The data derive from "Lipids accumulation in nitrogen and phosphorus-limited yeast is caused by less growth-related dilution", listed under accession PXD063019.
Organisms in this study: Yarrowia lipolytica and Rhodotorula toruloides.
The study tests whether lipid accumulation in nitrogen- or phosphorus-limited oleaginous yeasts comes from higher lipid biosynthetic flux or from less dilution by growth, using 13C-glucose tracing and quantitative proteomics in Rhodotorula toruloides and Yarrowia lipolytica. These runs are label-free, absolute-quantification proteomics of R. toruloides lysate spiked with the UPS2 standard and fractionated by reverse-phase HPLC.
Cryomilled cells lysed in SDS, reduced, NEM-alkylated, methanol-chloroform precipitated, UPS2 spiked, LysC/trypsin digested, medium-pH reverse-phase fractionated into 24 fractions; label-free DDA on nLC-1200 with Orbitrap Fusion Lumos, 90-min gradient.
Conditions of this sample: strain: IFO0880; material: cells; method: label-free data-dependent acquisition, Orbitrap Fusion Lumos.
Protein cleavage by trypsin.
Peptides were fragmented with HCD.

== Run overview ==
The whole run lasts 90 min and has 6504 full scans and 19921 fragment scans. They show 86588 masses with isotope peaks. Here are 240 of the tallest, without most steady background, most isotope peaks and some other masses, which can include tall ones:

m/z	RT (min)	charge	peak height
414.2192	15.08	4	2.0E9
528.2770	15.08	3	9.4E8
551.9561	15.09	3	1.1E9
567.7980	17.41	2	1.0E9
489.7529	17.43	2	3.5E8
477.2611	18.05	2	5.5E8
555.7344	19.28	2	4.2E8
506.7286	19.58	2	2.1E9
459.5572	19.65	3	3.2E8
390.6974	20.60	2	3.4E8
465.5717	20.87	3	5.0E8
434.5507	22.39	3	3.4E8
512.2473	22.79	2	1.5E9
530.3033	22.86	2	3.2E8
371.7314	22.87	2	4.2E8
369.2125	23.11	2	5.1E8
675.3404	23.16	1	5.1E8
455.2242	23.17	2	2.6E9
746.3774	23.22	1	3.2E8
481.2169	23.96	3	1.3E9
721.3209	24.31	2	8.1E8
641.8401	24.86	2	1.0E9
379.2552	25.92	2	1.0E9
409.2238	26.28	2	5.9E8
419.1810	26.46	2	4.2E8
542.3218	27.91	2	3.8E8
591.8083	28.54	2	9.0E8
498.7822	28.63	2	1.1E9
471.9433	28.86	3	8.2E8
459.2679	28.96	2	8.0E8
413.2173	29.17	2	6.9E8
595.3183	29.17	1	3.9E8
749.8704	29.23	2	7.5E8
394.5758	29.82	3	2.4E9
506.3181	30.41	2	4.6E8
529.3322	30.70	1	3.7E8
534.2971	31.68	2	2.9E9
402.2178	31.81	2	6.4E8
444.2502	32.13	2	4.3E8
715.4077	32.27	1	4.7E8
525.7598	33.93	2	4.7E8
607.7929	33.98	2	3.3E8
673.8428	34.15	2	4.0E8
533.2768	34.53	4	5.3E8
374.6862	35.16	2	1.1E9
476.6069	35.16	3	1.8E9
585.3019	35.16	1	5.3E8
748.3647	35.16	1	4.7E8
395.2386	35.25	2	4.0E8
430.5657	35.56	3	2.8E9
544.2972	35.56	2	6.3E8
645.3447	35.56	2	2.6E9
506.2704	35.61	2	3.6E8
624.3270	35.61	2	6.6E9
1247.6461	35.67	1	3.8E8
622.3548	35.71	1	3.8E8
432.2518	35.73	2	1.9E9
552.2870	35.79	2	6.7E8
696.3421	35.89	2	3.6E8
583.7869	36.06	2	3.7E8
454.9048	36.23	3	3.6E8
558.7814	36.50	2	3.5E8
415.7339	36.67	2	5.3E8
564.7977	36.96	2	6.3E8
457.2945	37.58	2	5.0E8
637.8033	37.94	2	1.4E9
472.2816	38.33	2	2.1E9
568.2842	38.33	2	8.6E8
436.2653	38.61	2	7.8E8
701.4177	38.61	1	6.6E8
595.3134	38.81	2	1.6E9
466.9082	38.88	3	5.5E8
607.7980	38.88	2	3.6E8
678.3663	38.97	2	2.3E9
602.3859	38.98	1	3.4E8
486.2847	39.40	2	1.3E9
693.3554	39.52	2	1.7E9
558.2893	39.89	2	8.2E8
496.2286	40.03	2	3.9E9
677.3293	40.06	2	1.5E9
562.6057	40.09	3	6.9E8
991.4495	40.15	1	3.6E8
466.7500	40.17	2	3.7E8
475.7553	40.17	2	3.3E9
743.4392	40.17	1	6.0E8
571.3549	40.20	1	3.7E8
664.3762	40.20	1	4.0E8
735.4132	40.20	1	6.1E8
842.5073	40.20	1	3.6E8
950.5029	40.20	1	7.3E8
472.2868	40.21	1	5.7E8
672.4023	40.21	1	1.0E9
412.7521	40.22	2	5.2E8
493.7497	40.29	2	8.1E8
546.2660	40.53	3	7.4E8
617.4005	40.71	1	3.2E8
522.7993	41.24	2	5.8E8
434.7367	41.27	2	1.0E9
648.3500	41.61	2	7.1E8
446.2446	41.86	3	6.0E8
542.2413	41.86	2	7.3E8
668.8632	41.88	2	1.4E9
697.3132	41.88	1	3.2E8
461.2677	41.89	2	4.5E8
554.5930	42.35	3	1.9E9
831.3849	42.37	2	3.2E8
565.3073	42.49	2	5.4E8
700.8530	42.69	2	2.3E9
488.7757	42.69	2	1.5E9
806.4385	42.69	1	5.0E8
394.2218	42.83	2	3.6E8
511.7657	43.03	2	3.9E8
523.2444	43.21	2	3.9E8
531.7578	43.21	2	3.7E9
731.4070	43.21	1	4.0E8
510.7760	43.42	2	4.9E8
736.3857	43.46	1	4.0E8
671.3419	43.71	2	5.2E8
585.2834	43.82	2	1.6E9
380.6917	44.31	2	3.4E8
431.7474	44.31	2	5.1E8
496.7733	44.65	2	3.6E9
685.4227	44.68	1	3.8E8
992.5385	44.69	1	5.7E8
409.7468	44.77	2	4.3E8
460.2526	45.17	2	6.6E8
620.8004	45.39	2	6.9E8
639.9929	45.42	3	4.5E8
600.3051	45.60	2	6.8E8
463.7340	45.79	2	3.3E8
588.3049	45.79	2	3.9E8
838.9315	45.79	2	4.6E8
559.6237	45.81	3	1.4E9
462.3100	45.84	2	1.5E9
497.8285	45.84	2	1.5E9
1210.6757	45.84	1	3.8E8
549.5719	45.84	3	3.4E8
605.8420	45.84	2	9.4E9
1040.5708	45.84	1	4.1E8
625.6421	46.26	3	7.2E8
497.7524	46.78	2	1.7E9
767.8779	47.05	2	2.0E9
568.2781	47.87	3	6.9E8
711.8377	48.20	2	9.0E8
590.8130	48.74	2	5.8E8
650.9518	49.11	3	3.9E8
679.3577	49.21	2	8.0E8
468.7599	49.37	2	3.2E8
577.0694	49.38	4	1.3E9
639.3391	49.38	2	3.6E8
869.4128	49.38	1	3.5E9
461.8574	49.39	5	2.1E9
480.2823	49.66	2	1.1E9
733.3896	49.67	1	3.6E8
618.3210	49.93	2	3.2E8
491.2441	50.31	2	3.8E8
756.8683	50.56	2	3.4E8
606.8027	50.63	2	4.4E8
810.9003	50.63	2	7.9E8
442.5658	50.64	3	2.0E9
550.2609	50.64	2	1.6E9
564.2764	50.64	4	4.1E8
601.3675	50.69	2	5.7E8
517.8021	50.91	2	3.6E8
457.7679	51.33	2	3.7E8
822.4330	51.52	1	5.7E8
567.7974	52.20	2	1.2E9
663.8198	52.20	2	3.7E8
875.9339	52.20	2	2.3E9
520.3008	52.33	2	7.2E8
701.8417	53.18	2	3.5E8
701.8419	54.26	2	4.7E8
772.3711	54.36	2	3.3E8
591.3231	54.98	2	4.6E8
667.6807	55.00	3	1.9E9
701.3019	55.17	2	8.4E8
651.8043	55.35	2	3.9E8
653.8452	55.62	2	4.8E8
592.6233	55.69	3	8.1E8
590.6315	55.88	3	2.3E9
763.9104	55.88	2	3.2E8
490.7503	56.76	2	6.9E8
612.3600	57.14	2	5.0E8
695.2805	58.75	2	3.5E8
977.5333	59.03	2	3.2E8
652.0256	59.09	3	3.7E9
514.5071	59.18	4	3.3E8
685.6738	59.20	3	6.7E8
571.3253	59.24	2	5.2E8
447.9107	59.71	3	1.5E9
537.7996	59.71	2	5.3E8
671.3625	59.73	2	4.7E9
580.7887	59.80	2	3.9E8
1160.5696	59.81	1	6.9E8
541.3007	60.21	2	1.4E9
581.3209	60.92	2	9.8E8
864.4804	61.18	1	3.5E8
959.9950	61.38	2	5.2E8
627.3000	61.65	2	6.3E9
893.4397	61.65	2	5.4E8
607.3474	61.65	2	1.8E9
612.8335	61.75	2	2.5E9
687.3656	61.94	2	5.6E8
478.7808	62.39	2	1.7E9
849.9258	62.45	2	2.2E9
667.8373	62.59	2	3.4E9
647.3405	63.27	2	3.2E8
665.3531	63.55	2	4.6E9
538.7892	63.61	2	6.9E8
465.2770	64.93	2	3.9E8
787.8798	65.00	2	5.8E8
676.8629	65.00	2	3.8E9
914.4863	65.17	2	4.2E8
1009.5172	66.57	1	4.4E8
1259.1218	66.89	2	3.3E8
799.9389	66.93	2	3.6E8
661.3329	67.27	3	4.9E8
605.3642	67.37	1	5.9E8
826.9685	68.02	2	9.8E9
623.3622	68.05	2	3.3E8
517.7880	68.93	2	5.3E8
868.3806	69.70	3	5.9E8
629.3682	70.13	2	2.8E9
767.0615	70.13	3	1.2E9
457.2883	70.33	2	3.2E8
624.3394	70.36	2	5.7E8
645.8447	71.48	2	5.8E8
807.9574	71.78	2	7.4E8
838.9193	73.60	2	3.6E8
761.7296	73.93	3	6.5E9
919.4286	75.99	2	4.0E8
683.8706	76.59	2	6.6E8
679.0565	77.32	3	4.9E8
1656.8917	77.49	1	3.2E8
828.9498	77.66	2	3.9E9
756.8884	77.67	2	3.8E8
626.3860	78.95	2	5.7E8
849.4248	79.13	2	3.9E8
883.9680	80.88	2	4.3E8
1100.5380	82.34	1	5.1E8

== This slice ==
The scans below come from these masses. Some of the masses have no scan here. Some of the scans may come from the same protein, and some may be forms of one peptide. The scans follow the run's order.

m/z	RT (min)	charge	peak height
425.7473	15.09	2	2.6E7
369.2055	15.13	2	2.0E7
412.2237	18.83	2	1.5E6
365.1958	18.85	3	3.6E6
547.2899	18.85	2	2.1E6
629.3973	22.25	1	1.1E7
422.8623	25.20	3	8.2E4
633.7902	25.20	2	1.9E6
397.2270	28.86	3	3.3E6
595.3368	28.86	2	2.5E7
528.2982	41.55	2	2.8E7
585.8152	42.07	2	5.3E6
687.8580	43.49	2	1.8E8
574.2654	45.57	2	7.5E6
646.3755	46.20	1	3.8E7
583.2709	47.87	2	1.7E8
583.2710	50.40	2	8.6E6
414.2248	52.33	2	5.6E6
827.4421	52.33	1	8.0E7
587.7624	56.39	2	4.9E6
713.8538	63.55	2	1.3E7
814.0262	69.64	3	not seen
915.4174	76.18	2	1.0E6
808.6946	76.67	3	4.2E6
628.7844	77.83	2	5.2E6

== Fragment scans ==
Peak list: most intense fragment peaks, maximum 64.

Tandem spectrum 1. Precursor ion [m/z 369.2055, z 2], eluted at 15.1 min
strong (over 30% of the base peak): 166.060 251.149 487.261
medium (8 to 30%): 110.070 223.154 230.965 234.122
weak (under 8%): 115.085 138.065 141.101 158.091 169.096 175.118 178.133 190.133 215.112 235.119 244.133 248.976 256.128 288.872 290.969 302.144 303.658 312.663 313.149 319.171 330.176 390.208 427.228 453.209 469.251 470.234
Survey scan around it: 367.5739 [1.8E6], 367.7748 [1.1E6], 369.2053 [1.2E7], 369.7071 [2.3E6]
Ions assigned: 175.118 -> y1+, 319.171 -> y3+, 390.208 -> y4+, 487.261 -> y5+, 244.133 -> y5++, 312.663 -> y6++, 251.149 -> b2+, 158.091 -> y1-NH3+, 215.112 -> y2-NH3+, 302.144 -> y3-NH3+, 469.251 -> y5-H2O+, 470.234 -> y5-NH3+, 303.658 -> y6-H2O++, 223.154 -> a2+, 141.101 -> PA-CO internal, 169.096 -> PA internal, 235.119 -> HP internal, 256.128 -> PAS internal, 313.149 -> PASG internal, 110.070 -> immonium H
ID: IHPASGR
Match probability: 0.99
Runners-up: none

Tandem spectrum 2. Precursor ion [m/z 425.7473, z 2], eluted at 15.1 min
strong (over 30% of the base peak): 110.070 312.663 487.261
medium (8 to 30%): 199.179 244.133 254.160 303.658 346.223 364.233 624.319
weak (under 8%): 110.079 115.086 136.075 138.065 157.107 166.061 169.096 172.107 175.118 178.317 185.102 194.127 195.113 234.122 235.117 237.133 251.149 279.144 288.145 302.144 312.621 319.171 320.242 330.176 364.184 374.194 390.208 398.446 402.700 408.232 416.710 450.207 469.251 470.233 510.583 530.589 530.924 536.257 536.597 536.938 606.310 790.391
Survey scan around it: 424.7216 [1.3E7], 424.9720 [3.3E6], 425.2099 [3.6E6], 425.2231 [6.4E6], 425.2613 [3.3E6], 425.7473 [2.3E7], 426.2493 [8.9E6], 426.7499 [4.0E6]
Compared with scan 1, the neutral mass is about 113.08 Da heavier. Recurring here: that scan's y1+, y3+, y4+, y5+, y5++ and y6++. Moved by the same mass: that scan's b2+ to 364.233 (b3+ here).
Ions assigned: 175.118 -> y1+, 319.171 -> y3+, 390.208 -> y4+, 487.261 -> y5+, 244.133 -> y5++, 624.319 -> y6+, 312.663 -> y6++, 364.233 -> b3+, 157.107 -> y1-H2O+, 302.144 -> y3-NH3+, 469.251 -> y5-H2O+, 470.233 -> y5-NH3+, 606.310 -> y6-H2O+, 303.658 -> y6-H2O++, 346.223 -> b3-H2O+, 199.179 -> a2+, 169.096 -> PA internal, 235.117 -> HP internal, 251.149 -> IH internal, 110.070 -> immonium H
ID: LIHPASGR
Match probability: 0.99
Runners-up: none

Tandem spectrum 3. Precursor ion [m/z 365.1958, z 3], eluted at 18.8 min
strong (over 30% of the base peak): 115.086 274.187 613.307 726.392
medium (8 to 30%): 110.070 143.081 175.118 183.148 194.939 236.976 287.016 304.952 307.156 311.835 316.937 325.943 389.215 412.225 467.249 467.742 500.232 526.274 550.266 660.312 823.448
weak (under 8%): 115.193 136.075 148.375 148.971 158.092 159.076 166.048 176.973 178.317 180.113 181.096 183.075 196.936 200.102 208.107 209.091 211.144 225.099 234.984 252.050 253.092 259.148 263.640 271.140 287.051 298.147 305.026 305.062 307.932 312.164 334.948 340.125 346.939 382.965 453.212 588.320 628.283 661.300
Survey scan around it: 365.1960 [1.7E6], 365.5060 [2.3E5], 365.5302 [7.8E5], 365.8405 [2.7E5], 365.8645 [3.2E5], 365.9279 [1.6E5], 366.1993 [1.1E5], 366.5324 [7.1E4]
Ions assigned: 175.118 -> y1+, 274.187 -> y2+, 389.215 -> y3+, 526.274 -> y4+, 263.640 -> y4++, 613.307 -> y5+, 307.156 -> y5++, 726.392 -> y6+, 823.448 -> y7+, 412.225 -> y7++, 143.081 -> b2+, 271.140 -> b3+, 158.092 -> y1-NH3+, 298.147 -> y5-H2O++, 467.249 -> y8-H2O++, 467.742 -> y8-NH3++, 115.086 -> a2+, 183.148 -> PL-CO internal, 200.102 -> AQ internal, 211.144 -> PL internal, 225.099 -> SH internal, 253.092 -> HD internal, 340.125 -> SHD internal, 453.212 -> LSHD internal, 550.266 -> PLSHD internal, 110.070 -> immonium H
ID: AAQPLSHDVR
Match probability: 0.99
Runners-up: none

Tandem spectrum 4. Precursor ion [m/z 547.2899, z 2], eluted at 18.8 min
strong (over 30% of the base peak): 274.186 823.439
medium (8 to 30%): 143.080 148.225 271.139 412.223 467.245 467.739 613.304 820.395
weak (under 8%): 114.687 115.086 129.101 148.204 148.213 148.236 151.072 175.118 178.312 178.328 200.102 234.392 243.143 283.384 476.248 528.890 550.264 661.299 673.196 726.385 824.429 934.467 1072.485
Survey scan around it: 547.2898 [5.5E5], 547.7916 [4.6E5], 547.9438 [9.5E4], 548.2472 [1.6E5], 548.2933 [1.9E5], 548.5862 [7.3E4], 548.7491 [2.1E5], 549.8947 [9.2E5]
Same neutral mass as scan 3, at another charge and at about the same time. Shared peaks include that scan's b2+, b3+, y1+, y2+, y5+, y6+, y7+ and y7++.
Ions assigned: 175.118 -> y1+, 274.186 -> y2+, 613.304 -> y5+, 726.385 -> y6+, 823.439 -> y7+, 412.223 -> y7++, 476.248 -> y8++, 143.080 -> b2+, 271.139 -> b3+, 820.395 -> b8+, 934.467 -> y8-NH3+, 467.245 -> y8-H2O++, 467.739 -> y8-NH3++, 115.086 -> a2+, 243.143 -> a3+, 200.102 -> AQ internal, 550.264 -> PLSHD internal
ID: AAQPLSHDVR
Match probability: 0.99
Runners-up: none

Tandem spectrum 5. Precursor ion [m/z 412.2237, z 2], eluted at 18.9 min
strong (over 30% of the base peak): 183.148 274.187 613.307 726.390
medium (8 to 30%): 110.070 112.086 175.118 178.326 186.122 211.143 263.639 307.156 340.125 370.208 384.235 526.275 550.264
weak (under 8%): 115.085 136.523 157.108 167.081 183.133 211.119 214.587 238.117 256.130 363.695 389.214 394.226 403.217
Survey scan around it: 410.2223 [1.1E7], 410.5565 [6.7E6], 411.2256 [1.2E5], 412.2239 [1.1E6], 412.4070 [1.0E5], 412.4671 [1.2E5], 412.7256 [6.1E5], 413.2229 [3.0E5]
Compared with scan 4, this peptide measures about 270.13 Da lighter. The two peak together, so the shorter may have broken off the longer in the ion source. Shared peaks include scan 4's y1+, y2+, y5+ and y6+. Shifted by that mass: scan 4's b8+ to 550.264 (b5+ here).
Ions assigned: 175.118 -> y1+, 274.187 -> y2+, 389.214 -> y3+, 526.275 -> y4+, 263.639 -> y4++, 613.307 -> y5+, 307.156 -> y5++, 726.390 -> y6+, 363.695 -> y6++, 211.143 -> b2+, 550.264 -> b5+, 157.108 -> y1-H2O+, 183.148 -> a2+, 403.217 -> p-H2O++, 340.125 -> SHD internal, 110.070 -> immonium H, 112.086 -> immonium R-NH3
ID: PLSHDVR
Match probability: 0.99
Runners-up: none

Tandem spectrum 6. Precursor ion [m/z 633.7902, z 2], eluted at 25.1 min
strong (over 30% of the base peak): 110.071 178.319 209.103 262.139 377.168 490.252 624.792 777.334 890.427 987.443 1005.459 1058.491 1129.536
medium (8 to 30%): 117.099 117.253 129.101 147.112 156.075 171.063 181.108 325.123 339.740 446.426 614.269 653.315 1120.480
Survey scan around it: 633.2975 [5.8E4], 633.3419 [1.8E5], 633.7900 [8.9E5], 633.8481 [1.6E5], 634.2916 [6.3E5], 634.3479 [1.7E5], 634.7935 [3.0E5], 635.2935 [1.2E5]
Ions assigned: 147.112 -> y1+, 262.139 -> y2+, 377.168 -> y3+, 490.252 -> y4+, 653.315 -> y5+, 987.443 -> y8+, 1058.491 -> y9+, 1129.536 -> y10+, 209.103 -> b2+, 614.269 -> b6+, 777.334 -> b7+, 890.427 -> b8+, 1005.459 -> b9+, 1120.480 -> b10+, 129.101 -> y1-H2O+, 181.108 -> a2+, 624.792 -> p-H2O++, 110.071 -> immonium H
ID: HAAGNYYIN(+0.98)DK
Match probability: 0.99
Runners-up: none

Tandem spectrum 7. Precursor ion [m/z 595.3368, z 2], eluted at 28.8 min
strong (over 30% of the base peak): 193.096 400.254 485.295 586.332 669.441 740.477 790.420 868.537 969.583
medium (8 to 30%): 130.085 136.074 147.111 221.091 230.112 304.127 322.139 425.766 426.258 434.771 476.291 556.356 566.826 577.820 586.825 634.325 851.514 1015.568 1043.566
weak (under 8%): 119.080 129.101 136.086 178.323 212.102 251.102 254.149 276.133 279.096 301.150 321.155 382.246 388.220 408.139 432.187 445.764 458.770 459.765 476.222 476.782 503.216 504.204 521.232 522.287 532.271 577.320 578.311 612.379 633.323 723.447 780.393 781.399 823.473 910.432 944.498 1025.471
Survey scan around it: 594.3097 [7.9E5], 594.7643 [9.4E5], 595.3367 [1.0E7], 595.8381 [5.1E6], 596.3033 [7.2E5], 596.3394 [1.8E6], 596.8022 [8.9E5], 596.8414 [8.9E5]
Ions assigned: 147.111 -> y1+, 400.254 -> y4+, 556.356 -> y5+, 669.441 -> y6+, 740.477 -> y7+, 868.537 -> y8+, 434.771 -> y8++, 969.583 -> y9+, 485.295 -> y9++, 566.826 -> y10++, 221.091 -> b2+, 322.139 -> b3+, 521.232 -> b5+, 634.325 -> b6+, 790.420 -> b7+, 944.498 -> b9+, 1043.566 -> b10+, 522.287 -> b10++, 129.101 -> y1-H2O+, 130.085 -> y1-NH3+, 382.246 -> y4-H2O+, 723.447 -> y7-NH3+, 851.514 -> y8-NH3+, 426.258 -> y8-NH3++, 476.291 -> y9-H2O++, 476.782 -> y9-NH3++, 304.127 -> b3-H2O+, 432.187 -> b4-H2O+, 504.204 -> b5-NH3+, 193.096 -> a2+, 1015.568 -> a10+, 586.332 -> p-H2O++, 586.825 -> p-NH3++, 212.102 -> TQ-H2O internal, 230.112 -> TQ internal, 254.149 -> PGV internal, 301.150 -> TQA internal, 136.074 -> immonium Y
ID: GYTQALRPGVK
Match probability: 0.99
Runners-up: none

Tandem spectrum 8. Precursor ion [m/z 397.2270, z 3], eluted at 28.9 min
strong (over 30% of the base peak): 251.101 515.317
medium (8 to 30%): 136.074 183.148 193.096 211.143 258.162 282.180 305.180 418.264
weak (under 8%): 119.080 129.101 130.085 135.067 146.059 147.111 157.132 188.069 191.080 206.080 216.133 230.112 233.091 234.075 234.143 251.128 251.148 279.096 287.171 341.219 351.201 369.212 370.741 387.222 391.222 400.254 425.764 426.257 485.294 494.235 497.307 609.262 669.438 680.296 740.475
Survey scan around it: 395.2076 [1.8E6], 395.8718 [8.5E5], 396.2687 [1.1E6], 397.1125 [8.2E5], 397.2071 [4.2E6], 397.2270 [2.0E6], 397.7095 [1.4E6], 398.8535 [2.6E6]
The same neutral mass as scan 7, in a different charge state and at about the same time. Recurring here: scan 7's y1+, y4+, y6+, y7+ and y9++.
Ions assigned: 147.111 -> y1+, 400.254 -> y4+, 669.438 -> y6+, 740.475 -> y7+, 370.741 -> y7++, 485.294 -> y9++, 129.101 -> y1-H2O+, 130.085 -> y1-NH3+, 426.257 -> y8-NH3++, 193.096 -> a2+, 391.222 -> p-H2O+++, 136.074 -> immonium Y
ID: GYTQALRPGVK
Match probability: 0.90
Runners-up: none

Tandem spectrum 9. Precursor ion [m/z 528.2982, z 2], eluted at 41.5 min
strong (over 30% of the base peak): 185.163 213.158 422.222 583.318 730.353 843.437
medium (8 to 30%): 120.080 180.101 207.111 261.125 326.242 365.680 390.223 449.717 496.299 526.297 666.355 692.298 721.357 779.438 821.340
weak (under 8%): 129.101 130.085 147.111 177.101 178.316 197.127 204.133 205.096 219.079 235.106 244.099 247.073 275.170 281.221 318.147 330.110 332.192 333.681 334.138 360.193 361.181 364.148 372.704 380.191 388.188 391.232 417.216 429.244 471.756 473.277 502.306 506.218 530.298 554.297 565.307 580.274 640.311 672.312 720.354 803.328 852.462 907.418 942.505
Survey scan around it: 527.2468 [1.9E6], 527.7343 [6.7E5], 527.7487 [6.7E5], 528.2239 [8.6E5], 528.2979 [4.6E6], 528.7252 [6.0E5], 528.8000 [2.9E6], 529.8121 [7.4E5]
Ions assigned: 147.111 -> y1+, 204.133 -> y2+, 275.170 -> y3+, 332.192 -> y4+, 429.244 -> y5+, 526.297 -> y6+, 583.318 -> y7+, 730.353 -> y8+, 365.680 -> y8++, 843.437 -> y9+, 422.222 -> y9++, 942.505 -> y10+, 471.756 -> y10++, 213.158 -> b2+, 326.242 -> b3+, 473.277 -> b4+, 530.298 -> b5+, 852.462 -> b9+, 129.101 -> y1-H2O+, 130.085 -> y1-NH3+, 666.355 -> y8-CH4SO+, 333.681 -> y8-CH4SO++, 779.438 -> y9-CH4SO+, 390.223 -> y9-CH4SO++, 185.163 -> a2+, 502.306 -> a5+, 496.299 -> p-CH4SO++, 261.125 -> LM(+15.99) internal, 318.147 -> LM(+15.99)G internal, 360.193 -> VLM(+15.99) internal, 380.191 -> PPGAG internal, 417.216 -> VLM(+15.99)G internal
ID: LVLM(+15.99)GPPGAGK
Match probability: 0.99
Runners-up: none

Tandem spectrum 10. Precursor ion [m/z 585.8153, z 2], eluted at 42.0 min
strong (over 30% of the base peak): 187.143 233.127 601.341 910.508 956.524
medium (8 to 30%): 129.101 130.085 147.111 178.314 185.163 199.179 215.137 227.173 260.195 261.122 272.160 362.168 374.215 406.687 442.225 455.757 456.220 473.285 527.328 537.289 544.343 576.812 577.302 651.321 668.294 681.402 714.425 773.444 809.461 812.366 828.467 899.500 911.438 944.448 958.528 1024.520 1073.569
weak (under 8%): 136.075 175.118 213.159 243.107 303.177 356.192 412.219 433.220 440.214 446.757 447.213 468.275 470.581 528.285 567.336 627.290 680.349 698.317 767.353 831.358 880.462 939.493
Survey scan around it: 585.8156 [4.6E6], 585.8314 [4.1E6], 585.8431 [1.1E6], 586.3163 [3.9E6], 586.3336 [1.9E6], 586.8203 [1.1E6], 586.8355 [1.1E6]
Ions assigned: no ion series assigned
ID: unassigned
Part of the spectrum fits: TLGANLQVAQR, 2+, precursor 585.83. Ions: 175.118 -> y1+, 215.137 -> b2+, 272.160 -> b3+, 303.177 -> y2+, 374.215 -> y3+, 473.285 -> y4+, 601.341 -> y5+, 714.425 -> y6+, 828.467 -> y7+, 899.500 -> y8+, 956.524 -> y9+

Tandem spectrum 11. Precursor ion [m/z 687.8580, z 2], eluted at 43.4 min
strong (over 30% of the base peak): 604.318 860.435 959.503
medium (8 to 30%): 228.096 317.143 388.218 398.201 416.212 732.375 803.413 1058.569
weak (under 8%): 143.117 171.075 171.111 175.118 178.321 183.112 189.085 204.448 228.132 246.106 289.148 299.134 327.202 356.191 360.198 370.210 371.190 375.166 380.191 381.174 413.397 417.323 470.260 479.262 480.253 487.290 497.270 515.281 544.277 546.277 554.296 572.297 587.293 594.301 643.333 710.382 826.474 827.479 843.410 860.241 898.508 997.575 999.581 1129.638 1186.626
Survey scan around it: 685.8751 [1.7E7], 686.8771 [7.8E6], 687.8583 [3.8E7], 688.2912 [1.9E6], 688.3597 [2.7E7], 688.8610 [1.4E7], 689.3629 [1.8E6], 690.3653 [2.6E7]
Ions assigned: 175.118 -> y1+, 360.198 -> y4+, 604.318 -> y6+, 732.375 -> y7+, 803.413 -> y8+, 860.435 -> y9+, 959.503 -> y10+, 480.253 -> y10++, 1058.569 -> y11+, 1186.626 -> y13+, 189.085 -> b2+, 246.106 -> b3+, 317.143 -> b4+, 416.212 -> b5+, 515.281 -> b6+, 572.297 -> b7+, 643.333 -> b8+, 587.293 -> y6-NH3+, 843.410 -> y9-NH3+, 171.075 -> b2-H2O+, 228.096 -> b3-H2O+, 299.134 -> b4-H2O+, 398.201 -> b5-H2O+, 497.270 -> b6-H2O+, 554.296 -> b7-H2O+, 289.148 -> a4+, 388.218 -> a5+, 143.117 -> AV-CO internal, 171.111 -> AV internal, 228.132 -> GAV internal, 327.202 -> GAVV internal, 356.191 -> VGAQ internal
ID: STGAVVGAQPFGGAR
Match probability: 0.99
Runners-up: none

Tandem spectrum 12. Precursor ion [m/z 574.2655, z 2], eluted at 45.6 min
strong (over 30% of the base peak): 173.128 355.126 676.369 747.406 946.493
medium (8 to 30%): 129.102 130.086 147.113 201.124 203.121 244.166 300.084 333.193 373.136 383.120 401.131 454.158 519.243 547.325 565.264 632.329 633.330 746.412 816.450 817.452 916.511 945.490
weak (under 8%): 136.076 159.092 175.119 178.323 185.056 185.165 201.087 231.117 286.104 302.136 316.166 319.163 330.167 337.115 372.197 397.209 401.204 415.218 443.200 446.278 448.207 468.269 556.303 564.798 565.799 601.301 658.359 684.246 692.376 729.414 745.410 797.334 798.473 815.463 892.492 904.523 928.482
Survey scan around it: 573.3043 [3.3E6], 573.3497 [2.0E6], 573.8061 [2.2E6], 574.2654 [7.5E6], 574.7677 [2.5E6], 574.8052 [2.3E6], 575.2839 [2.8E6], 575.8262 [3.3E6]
Ions assigned: 147.113 -> y1+, 333.193 -> y2+, 446.278 -> y3+, 547.325 -> y4+, 676.369 -> y5+, 747.406 -> y6+, 185.056 -> b2+, 300.084 -> b3+, 401.131 -> b4+, 129.102 -> y1-H2O+, 130.086 -> y1-NH3+, 316.166 -> y2-NH3+, 658.359 -> y5-H2O+, 383.120 -> b4-H2O+, 454.158 -> b5-H2O+, 684.246 -> b7-H2O+, 797.334 -> b8-H2O+, 373.136 -> a4+, 565.264 -> p-H2O++, 302.136 -> TAE internal, 415.218 -> AETL internal, 159.092 -> immonium W
ID: SD(-18.01)DTAETLWK
Match probability: 0.40
Runners-up: S(-18.01)DDTAETLWK 0.35; SDD(-18.01)TAETLWK 0.10
The doubt is over which residue is modified.

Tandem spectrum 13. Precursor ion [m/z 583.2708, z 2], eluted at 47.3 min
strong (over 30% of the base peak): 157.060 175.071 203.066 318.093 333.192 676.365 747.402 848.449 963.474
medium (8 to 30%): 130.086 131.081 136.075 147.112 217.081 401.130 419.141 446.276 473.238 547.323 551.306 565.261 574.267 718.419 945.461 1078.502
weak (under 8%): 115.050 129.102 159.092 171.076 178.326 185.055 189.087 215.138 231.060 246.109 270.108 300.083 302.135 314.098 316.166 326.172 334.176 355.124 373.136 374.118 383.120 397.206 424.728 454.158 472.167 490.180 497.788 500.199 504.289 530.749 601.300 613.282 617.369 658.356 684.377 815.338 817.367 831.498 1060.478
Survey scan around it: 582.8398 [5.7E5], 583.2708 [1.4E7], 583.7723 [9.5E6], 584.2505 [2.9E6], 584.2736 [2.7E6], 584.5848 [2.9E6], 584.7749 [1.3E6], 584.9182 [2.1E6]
Ions assigned: 147.112 -> y1+, 333.192 -> y2+, 446.276 -> y3+, 547.323 -> y4+, 676.365 -> y5+, 747.402 -> y6+, 848.449 -> y7+, 424.728 -> y7++, 963.474 -> y8+, 1078.502 -> y9+, 203.066 -> b2+, 318.093 -> b3+, 419.141 -> b4+, 490.180 -> b5+, 129.102 -> y1-H2O+, 130.086 -> y1-NH3+, 316.166 -> y2-NH3+, 658.356 -> y5-H2O+, 945.461 -> y8-H2O+, 473.238 -> y8-H2O++, 530.749 -> y9-H2O++, 185.055 -> b2-H2O+, 300.083 -> b3-H2O+, 401.130 -> b4-H2O+, 472.167 -> b5-H2O+, 815.338 -> b8-H2O+, 175.071 -> a2+, 574.267 -> p-H2O++, 189.087 -> DT-CO internal, 215.138 -> TL internal, 217.081 -> DT internal, 231.060 -> DD internal, 302.135 -> TAE internal, 159.092 -> immonium W
ID: SDDTAETLWK
Match probability: 0.99
Runners-up: none
Likely also present: GLYLTLSGGRK, 2+, precursor 582.84. Ions: 334.176 -> b3+, 504.289 -> y5+, 617.369 -> y6+, 718.419 -> y7+, 831.498 -> y8+

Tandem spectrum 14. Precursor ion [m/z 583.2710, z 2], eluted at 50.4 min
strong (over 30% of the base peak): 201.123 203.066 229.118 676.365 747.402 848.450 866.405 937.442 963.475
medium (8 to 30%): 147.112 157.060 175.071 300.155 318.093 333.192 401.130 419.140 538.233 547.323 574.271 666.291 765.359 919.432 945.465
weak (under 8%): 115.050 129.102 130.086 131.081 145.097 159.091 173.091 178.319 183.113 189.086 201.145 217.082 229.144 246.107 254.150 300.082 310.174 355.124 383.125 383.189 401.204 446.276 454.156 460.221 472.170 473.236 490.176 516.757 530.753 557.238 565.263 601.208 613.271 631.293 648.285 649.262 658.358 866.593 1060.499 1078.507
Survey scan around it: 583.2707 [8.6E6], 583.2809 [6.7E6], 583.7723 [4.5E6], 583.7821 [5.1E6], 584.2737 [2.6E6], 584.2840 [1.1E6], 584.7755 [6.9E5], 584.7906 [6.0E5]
The same precursor as scan 13, but 3 min later. Shared peaks include that scan's y2+, y3+, y4+, y5+, y6+, y7+, y8+ and y9+.
Ions assigned: 147.112 -> y1+, 333.192 -> y2+, 446.276 -> y3+, 547.323 -> y4+, 676.365 -> y5+, 747.402 -> y6+, 848.450 -> y7+, 963.475 -> y8+, 1078.507 -> y9+, 203.066 -> b2+, 318.093 -> b3+, 419.140 -> b4+, 490.176 -> b5+, 129.102 -> y1-H2O+, 130.086 -> y1-NH3+, 658.358 -> y5-H2O+, 945.465 -> y8-H2O+, 473.236 -> y8-H2O++, 1060.499 -> y9-H2O+, 530.753 -> y9-H2O++, 300.082 -> b3-H2O+, 401.130 -> b4-H2O+, 472.170 -> b5-H2O+, 601.208 -> b6-H2O+, 175.071 -> a2+, 574.271 -> p-H2O++, 145.097 -> TA-CO internal, 173.091 -> TA internal, 189.086 -> DT-CO internal, 217.082 -> DT internal, 159.091 -> immonium W
ID: SDDTAETLWK
Match probability: 0.99
Runners-up: none

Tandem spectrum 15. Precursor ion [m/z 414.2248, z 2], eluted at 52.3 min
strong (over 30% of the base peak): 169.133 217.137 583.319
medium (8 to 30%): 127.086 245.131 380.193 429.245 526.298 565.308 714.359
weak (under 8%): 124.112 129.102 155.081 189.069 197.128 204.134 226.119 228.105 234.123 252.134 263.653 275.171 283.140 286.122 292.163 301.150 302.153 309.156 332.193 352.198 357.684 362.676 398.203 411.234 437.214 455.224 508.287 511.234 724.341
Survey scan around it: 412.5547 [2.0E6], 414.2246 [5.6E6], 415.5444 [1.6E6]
Relative to scan 9, this peptide measures about 228.15 Da lighter. Recurring here: scan 9's y2+, y3+, y4+, y5+, y6+ and y7+. Moved by the same mass, divided by the ion's charge: scan 9's b4+ to 245.131 (b2+ here), b5+ to 302.153 (b3+ here), y10+ to 714.359 (y8+ here), y10++ to 357.684 (y8++ here).
Ions assigned: 204.134 -> y2+, 275.171 -> y3+, 332.193 -> y4+, 429.245 -> y5+, 526.298 -> y6+, 263.653 -> y6++, 583.319 -> y7+, 292.163 -> y7++, 714.359 -> y8+, 357.684 -> y8++, 245.131 -> b2+, 302.153 -> b3+, 129.102 -> y1-H2O+, 217.137 -> a2+, 127.086 -> GP-CO internal, 155.081 -> GP internal, 189.069 -> MG internal, 226.119 -> PGA internal, 252.134 -> GPP internal, 283.140 -> PGAG internal, 286.122 -> MGP internal, 309.156 -> GPPG internal, 380.193 -> PPGAG internal
ID: LMGPPGAGK
Match probability: 0.99
Runners-up: none

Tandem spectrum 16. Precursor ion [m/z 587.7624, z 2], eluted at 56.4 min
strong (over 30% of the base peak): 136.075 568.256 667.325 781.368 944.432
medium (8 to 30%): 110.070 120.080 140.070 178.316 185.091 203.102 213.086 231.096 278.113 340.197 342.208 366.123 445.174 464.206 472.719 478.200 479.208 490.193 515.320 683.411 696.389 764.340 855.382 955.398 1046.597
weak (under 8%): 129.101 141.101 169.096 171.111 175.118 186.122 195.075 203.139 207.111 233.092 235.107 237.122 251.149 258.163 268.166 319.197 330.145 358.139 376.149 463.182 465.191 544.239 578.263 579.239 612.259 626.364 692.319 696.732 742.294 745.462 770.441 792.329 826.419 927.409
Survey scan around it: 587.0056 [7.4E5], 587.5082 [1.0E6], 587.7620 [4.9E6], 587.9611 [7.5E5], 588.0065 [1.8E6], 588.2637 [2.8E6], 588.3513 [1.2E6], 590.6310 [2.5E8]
Ions assigned: 203.139 -> y2+, 340.197 -> y3+, 568.256 -> y4+, 667.325 -> y5+, 781.368 -> y6+, 944.432 -> y7+, 472.719 -> y7++, 231.096 -> b2+, 764.340 -> y6-NH3+, 927.409 -> y7-NH3+, 464.206 -> y7-NH3++, 213.086 -> b2-H2O+, 376.149 -> b3-H2O+, 490.193 -> b4-H2O+, 203.102 -> a2+, 251.149 -> HL internal, 278.113 -> YN internal, 366.123 -> C(+125.05)H internal, 465.191 -> VC(+125.05)H internal, 479.208 -> C(+125.05)HL internal, 579.239 -> NVC(+125.05)H internal, 110.070 -> immonium H, 136.075 -> immonium Y
ID: ETYNVC(+125.05)HLA
Match probability: 0.99
Runners-up: none

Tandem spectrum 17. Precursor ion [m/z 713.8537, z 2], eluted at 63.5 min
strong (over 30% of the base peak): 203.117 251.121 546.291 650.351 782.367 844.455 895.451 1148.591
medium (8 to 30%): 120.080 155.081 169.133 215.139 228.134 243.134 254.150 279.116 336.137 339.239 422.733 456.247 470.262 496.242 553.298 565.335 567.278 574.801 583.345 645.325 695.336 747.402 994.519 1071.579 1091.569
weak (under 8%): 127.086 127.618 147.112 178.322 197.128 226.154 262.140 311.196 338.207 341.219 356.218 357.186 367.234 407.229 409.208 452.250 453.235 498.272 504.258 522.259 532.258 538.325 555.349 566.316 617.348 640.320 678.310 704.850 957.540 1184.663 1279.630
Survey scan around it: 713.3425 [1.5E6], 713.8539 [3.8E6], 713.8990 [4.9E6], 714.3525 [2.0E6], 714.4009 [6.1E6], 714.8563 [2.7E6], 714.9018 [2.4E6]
Ions assigned: 147.112 -> y1+, 262.140 -> y2+, 409.208 -> y3+, 496.242 -> y4+, 567.278 -> y5+, 695.336 -> y6+, 782.367 -> y7+, 895.451 -> y8+, 994.519 -> y9+, 1091.569 -> y10+, 546.291 -> y10++, 1148.591 -> y11+, 574.801 -> y11++, 1279.630 -> y12+, 640.320 -> y12++, 279.116 -> b2+, 336.137 -> b3+, 532.258 -> b5+, 678.310 -> y6-NH3+, 251.121 -> a2+, 704.850 -> p-H2O++, 127.086 -> GP-CO internal, 155.081 -> GP internal, 169.133 -> PV-CO internal, 197.128 -> PV internal, 254.150 -> GPV internal, 367.234 -> GPVI internal, 120.080 -> immonium F
ID: FMGPVISQASFDK
Match probability: 0.99
Runners-up: none

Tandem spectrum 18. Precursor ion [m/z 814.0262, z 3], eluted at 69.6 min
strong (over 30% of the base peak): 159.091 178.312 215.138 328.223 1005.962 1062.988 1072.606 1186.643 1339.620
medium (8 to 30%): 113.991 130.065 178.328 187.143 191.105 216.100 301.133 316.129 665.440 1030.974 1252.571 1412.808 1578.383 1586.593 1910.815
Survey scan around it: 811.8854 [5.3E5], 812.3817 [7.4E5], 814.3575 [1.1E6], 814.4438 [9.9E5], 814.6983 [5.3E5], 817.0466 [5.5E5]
Ions assigned: 1252.571 -> y11+, 1339.620 -> y12+, 1005.962 -> y18++, 1062.988 -> y19++, 316.129 -> b2+, 159.091 -> immonium W
ID: WENPLM(+15.99)GWASSGDYM(+15.99)QGTHLK
Match probability: 0.60
Runners-up: none

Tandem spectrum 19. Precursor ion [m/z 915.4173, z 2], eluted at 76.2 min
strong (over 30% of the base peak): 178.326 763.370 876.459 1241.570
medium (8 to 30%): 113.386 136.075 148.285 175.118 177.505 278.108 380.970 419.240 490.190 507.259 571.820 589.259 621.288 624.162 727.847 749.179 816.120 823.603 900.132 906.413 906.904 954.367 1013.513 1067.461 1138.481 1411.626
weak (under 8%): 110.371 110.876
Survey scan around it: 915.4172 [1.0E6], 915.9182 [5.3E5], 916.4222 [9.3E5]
Ions assigned: 175.118 -> y1+, 419.240 -> y3+, 763.370 -> y7+, 876.459 -> y8+, 1013.513 -> y9+, 507.259 -> y9++, 1241.570 -> y10+, 621.288 -> y10++, 727.847 -> y12++, 490.190 -> b4+, 589.259 -> b5+, 954.367 -> b7+, 1067.461 -> b8+, 1138.481 -> b9+, 906.413 -> p-H2O++, 906.904 -> p-NH3++, 136.075 -> immonium Y
ID: (-18.01)-ETYNVC(+125.05)HLATGDMLR
Match probability: 0.75
Runners-up: none

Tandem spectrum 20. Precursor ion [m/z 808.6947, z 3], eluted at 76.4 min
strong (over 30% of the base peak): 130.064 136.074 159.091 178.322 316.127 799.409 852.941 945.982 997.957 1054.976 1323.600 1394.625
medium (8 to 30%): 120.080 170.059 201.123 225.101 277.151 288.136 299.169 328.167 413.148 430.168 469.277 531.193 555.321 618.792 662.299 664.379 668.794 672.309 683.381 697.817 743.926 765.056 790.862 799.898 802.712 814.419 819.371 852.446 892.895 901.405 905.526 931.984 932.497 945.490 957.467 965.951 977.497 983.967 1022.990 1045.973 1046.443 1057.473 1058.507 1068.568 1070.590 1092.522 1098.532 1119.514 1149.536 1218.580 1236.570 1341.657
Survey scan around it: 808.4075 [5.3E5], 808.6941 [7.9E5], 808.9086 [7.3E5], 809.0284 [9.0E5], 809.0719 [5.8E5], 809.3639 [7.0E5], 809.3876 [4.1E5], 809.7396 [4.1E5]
Ions assigned: 555.321 -> y5+, 683.381 -> y6+, 814.419 -> y7+, 977.497 -> y8+, 1092.522 -> y9+, 1149.536 -> y10+, 1236.570 -> y11+, 618.792 -> y11++, 1323.600 -> y12+, 662.299 -> y12++, 1394.625 -> y13+, 697.817 -> y13++, 790.862 -> y14++, 819.371 -> y15++, 892.895 -> y16++, 997.957 -> y18++, 1054.976 -> y19++, 1119.514 -> y20++, 316.127 -> b2+, 430.168 -> b3+, 1218.580 -> y11-H2O+, 965.951 -> y18-CH4SO++, 1045.973 -> y19-H2O++, 413.148 -> b3-NH3+, 288.136 -> a2+, 136.074 -> immonium Y, 159.091 -> immonium W
ID: WENPLM(+15.99)GWASSGDYMQGTHLK
Match probability: 0.99
Runners-up: none

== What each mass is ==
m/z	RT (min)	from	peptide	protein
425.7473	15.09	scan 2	LIHPASGR	Adenylate kinase (A0A0K3CHK1)
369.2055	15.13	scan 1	IHPASGR	Adenylate kinase (A0A0K3CHK1)
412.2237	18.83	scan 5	PLSHDVR	FGENESH: predicted gene_2.320 protein (A0A0K3C9V4)
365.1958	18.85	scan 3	AAQPLSHDVR	FGENESH: predicted gene_2.320 protein (A0A0K3C9V4)
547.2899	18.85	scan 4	AAQPLSHDVR	FGENESH: predicted gene_2.320 protein (A0A0K3C9V4)
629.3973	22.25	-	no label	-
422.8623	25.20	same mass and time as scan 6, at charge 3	HAAGNYYIN(+0.98)DK	Multifunctional fusion protein (A0A0K3C438)
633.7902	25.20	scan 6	HAAGNYYIN(+0.98)DK	Multifunctional fusion protein (A0A0K3C438)
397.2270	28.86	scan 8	GYTQALRPGVK	Voltage-dependent ion-selective channel (A0A511KKS7)
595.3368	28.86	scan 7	GYTQALRPGVK	Voltage-dependent ion-selective channel (A0A511KKS7)
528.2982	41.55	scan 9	LVLM(+15.99)GPPGAGK	Adenylate kinase (A0A0K3CHK1)
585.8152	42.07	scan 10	no label	-
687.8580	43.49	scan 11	STGAVVGAQPFGGAR	Multifunctional fusion protein (A0A0K3C438)
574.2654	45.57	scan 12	SD(-18.01)DTAETLWK (site uncertain)	Adenylate kinase (A0A0K3CHK1)
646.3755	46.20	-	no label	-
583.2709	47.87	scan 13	SDDTAETLWK	Adenylate kinase (A0A0K3CHK1)
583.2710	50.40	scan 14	SDDTAETLWK	Adenylate kinase (A0A0K3CHK1)
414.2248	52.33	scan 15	LMGPPGAGK	Adenylate kinase (A0A0K3CHK1)
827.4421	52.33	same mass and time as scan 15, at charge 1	LMGPPGAGK	Adenylate kinase (A0A0K3CHK1)
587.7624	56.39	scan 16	ETYNVC(+125.05)HLA	Adenylate kinase (A0A0K3CHK1)
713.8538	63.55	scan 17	FMGPVISQASFDK	Multifunctional fusion protein (A0A0K3C438)
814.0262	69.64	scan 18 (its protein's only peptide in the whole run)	WENPLM(+15.99)GWASSGDYM(+15.99)QGTHLK (uncertain)	NADH dehydrogenase [ubiquinone] iron-sulfur protein 4, mitochondrial (A0A061B346), if the peptide is right (rests on one peptide)
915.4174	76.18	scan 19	(-18.01)-ETYNVC(+125.05)HLATGDMLR (uncertain)	Adenylate kinase (A0A0K3CHK1), if the peptide is right
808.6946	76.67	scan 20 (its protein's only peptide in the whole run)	WENPLM(+15.99)GWASSGDYMQGTHLK	NADH dehydrogenase [ubiquinone] iron-sulfur protein 4, mitochondrial (A0A061B346) (rests on one peptide)
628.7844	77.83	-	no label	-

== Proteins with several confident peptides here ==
- Scans 1, 2, 9, 12, 13, 14, 15 and 16: 6 peptides of Adenylate kinase (FGENESH: predicted gene_7.363, A0A0K3CHK1). These scans cover residues 675-685, 694-702, 801-808 and 834-843 of its 891 residues. Scan 19 may belong here too.
- Scans 3, 4 and 5: 2 peptides of FGENESH: predicted gene_2.320 protein (FGENESH: predicted gene_2.320, A0A0K3C9V4). These scans cover residues 329-338 of its 558 residues.
- Scans 6, 11 and 17: 3 peptides of Multifunctional fusion protein (FGENESH: predicted gene_1.180, A0A0K3C438). These scans cover residues 378-390 and 489-514 of its 555 residues.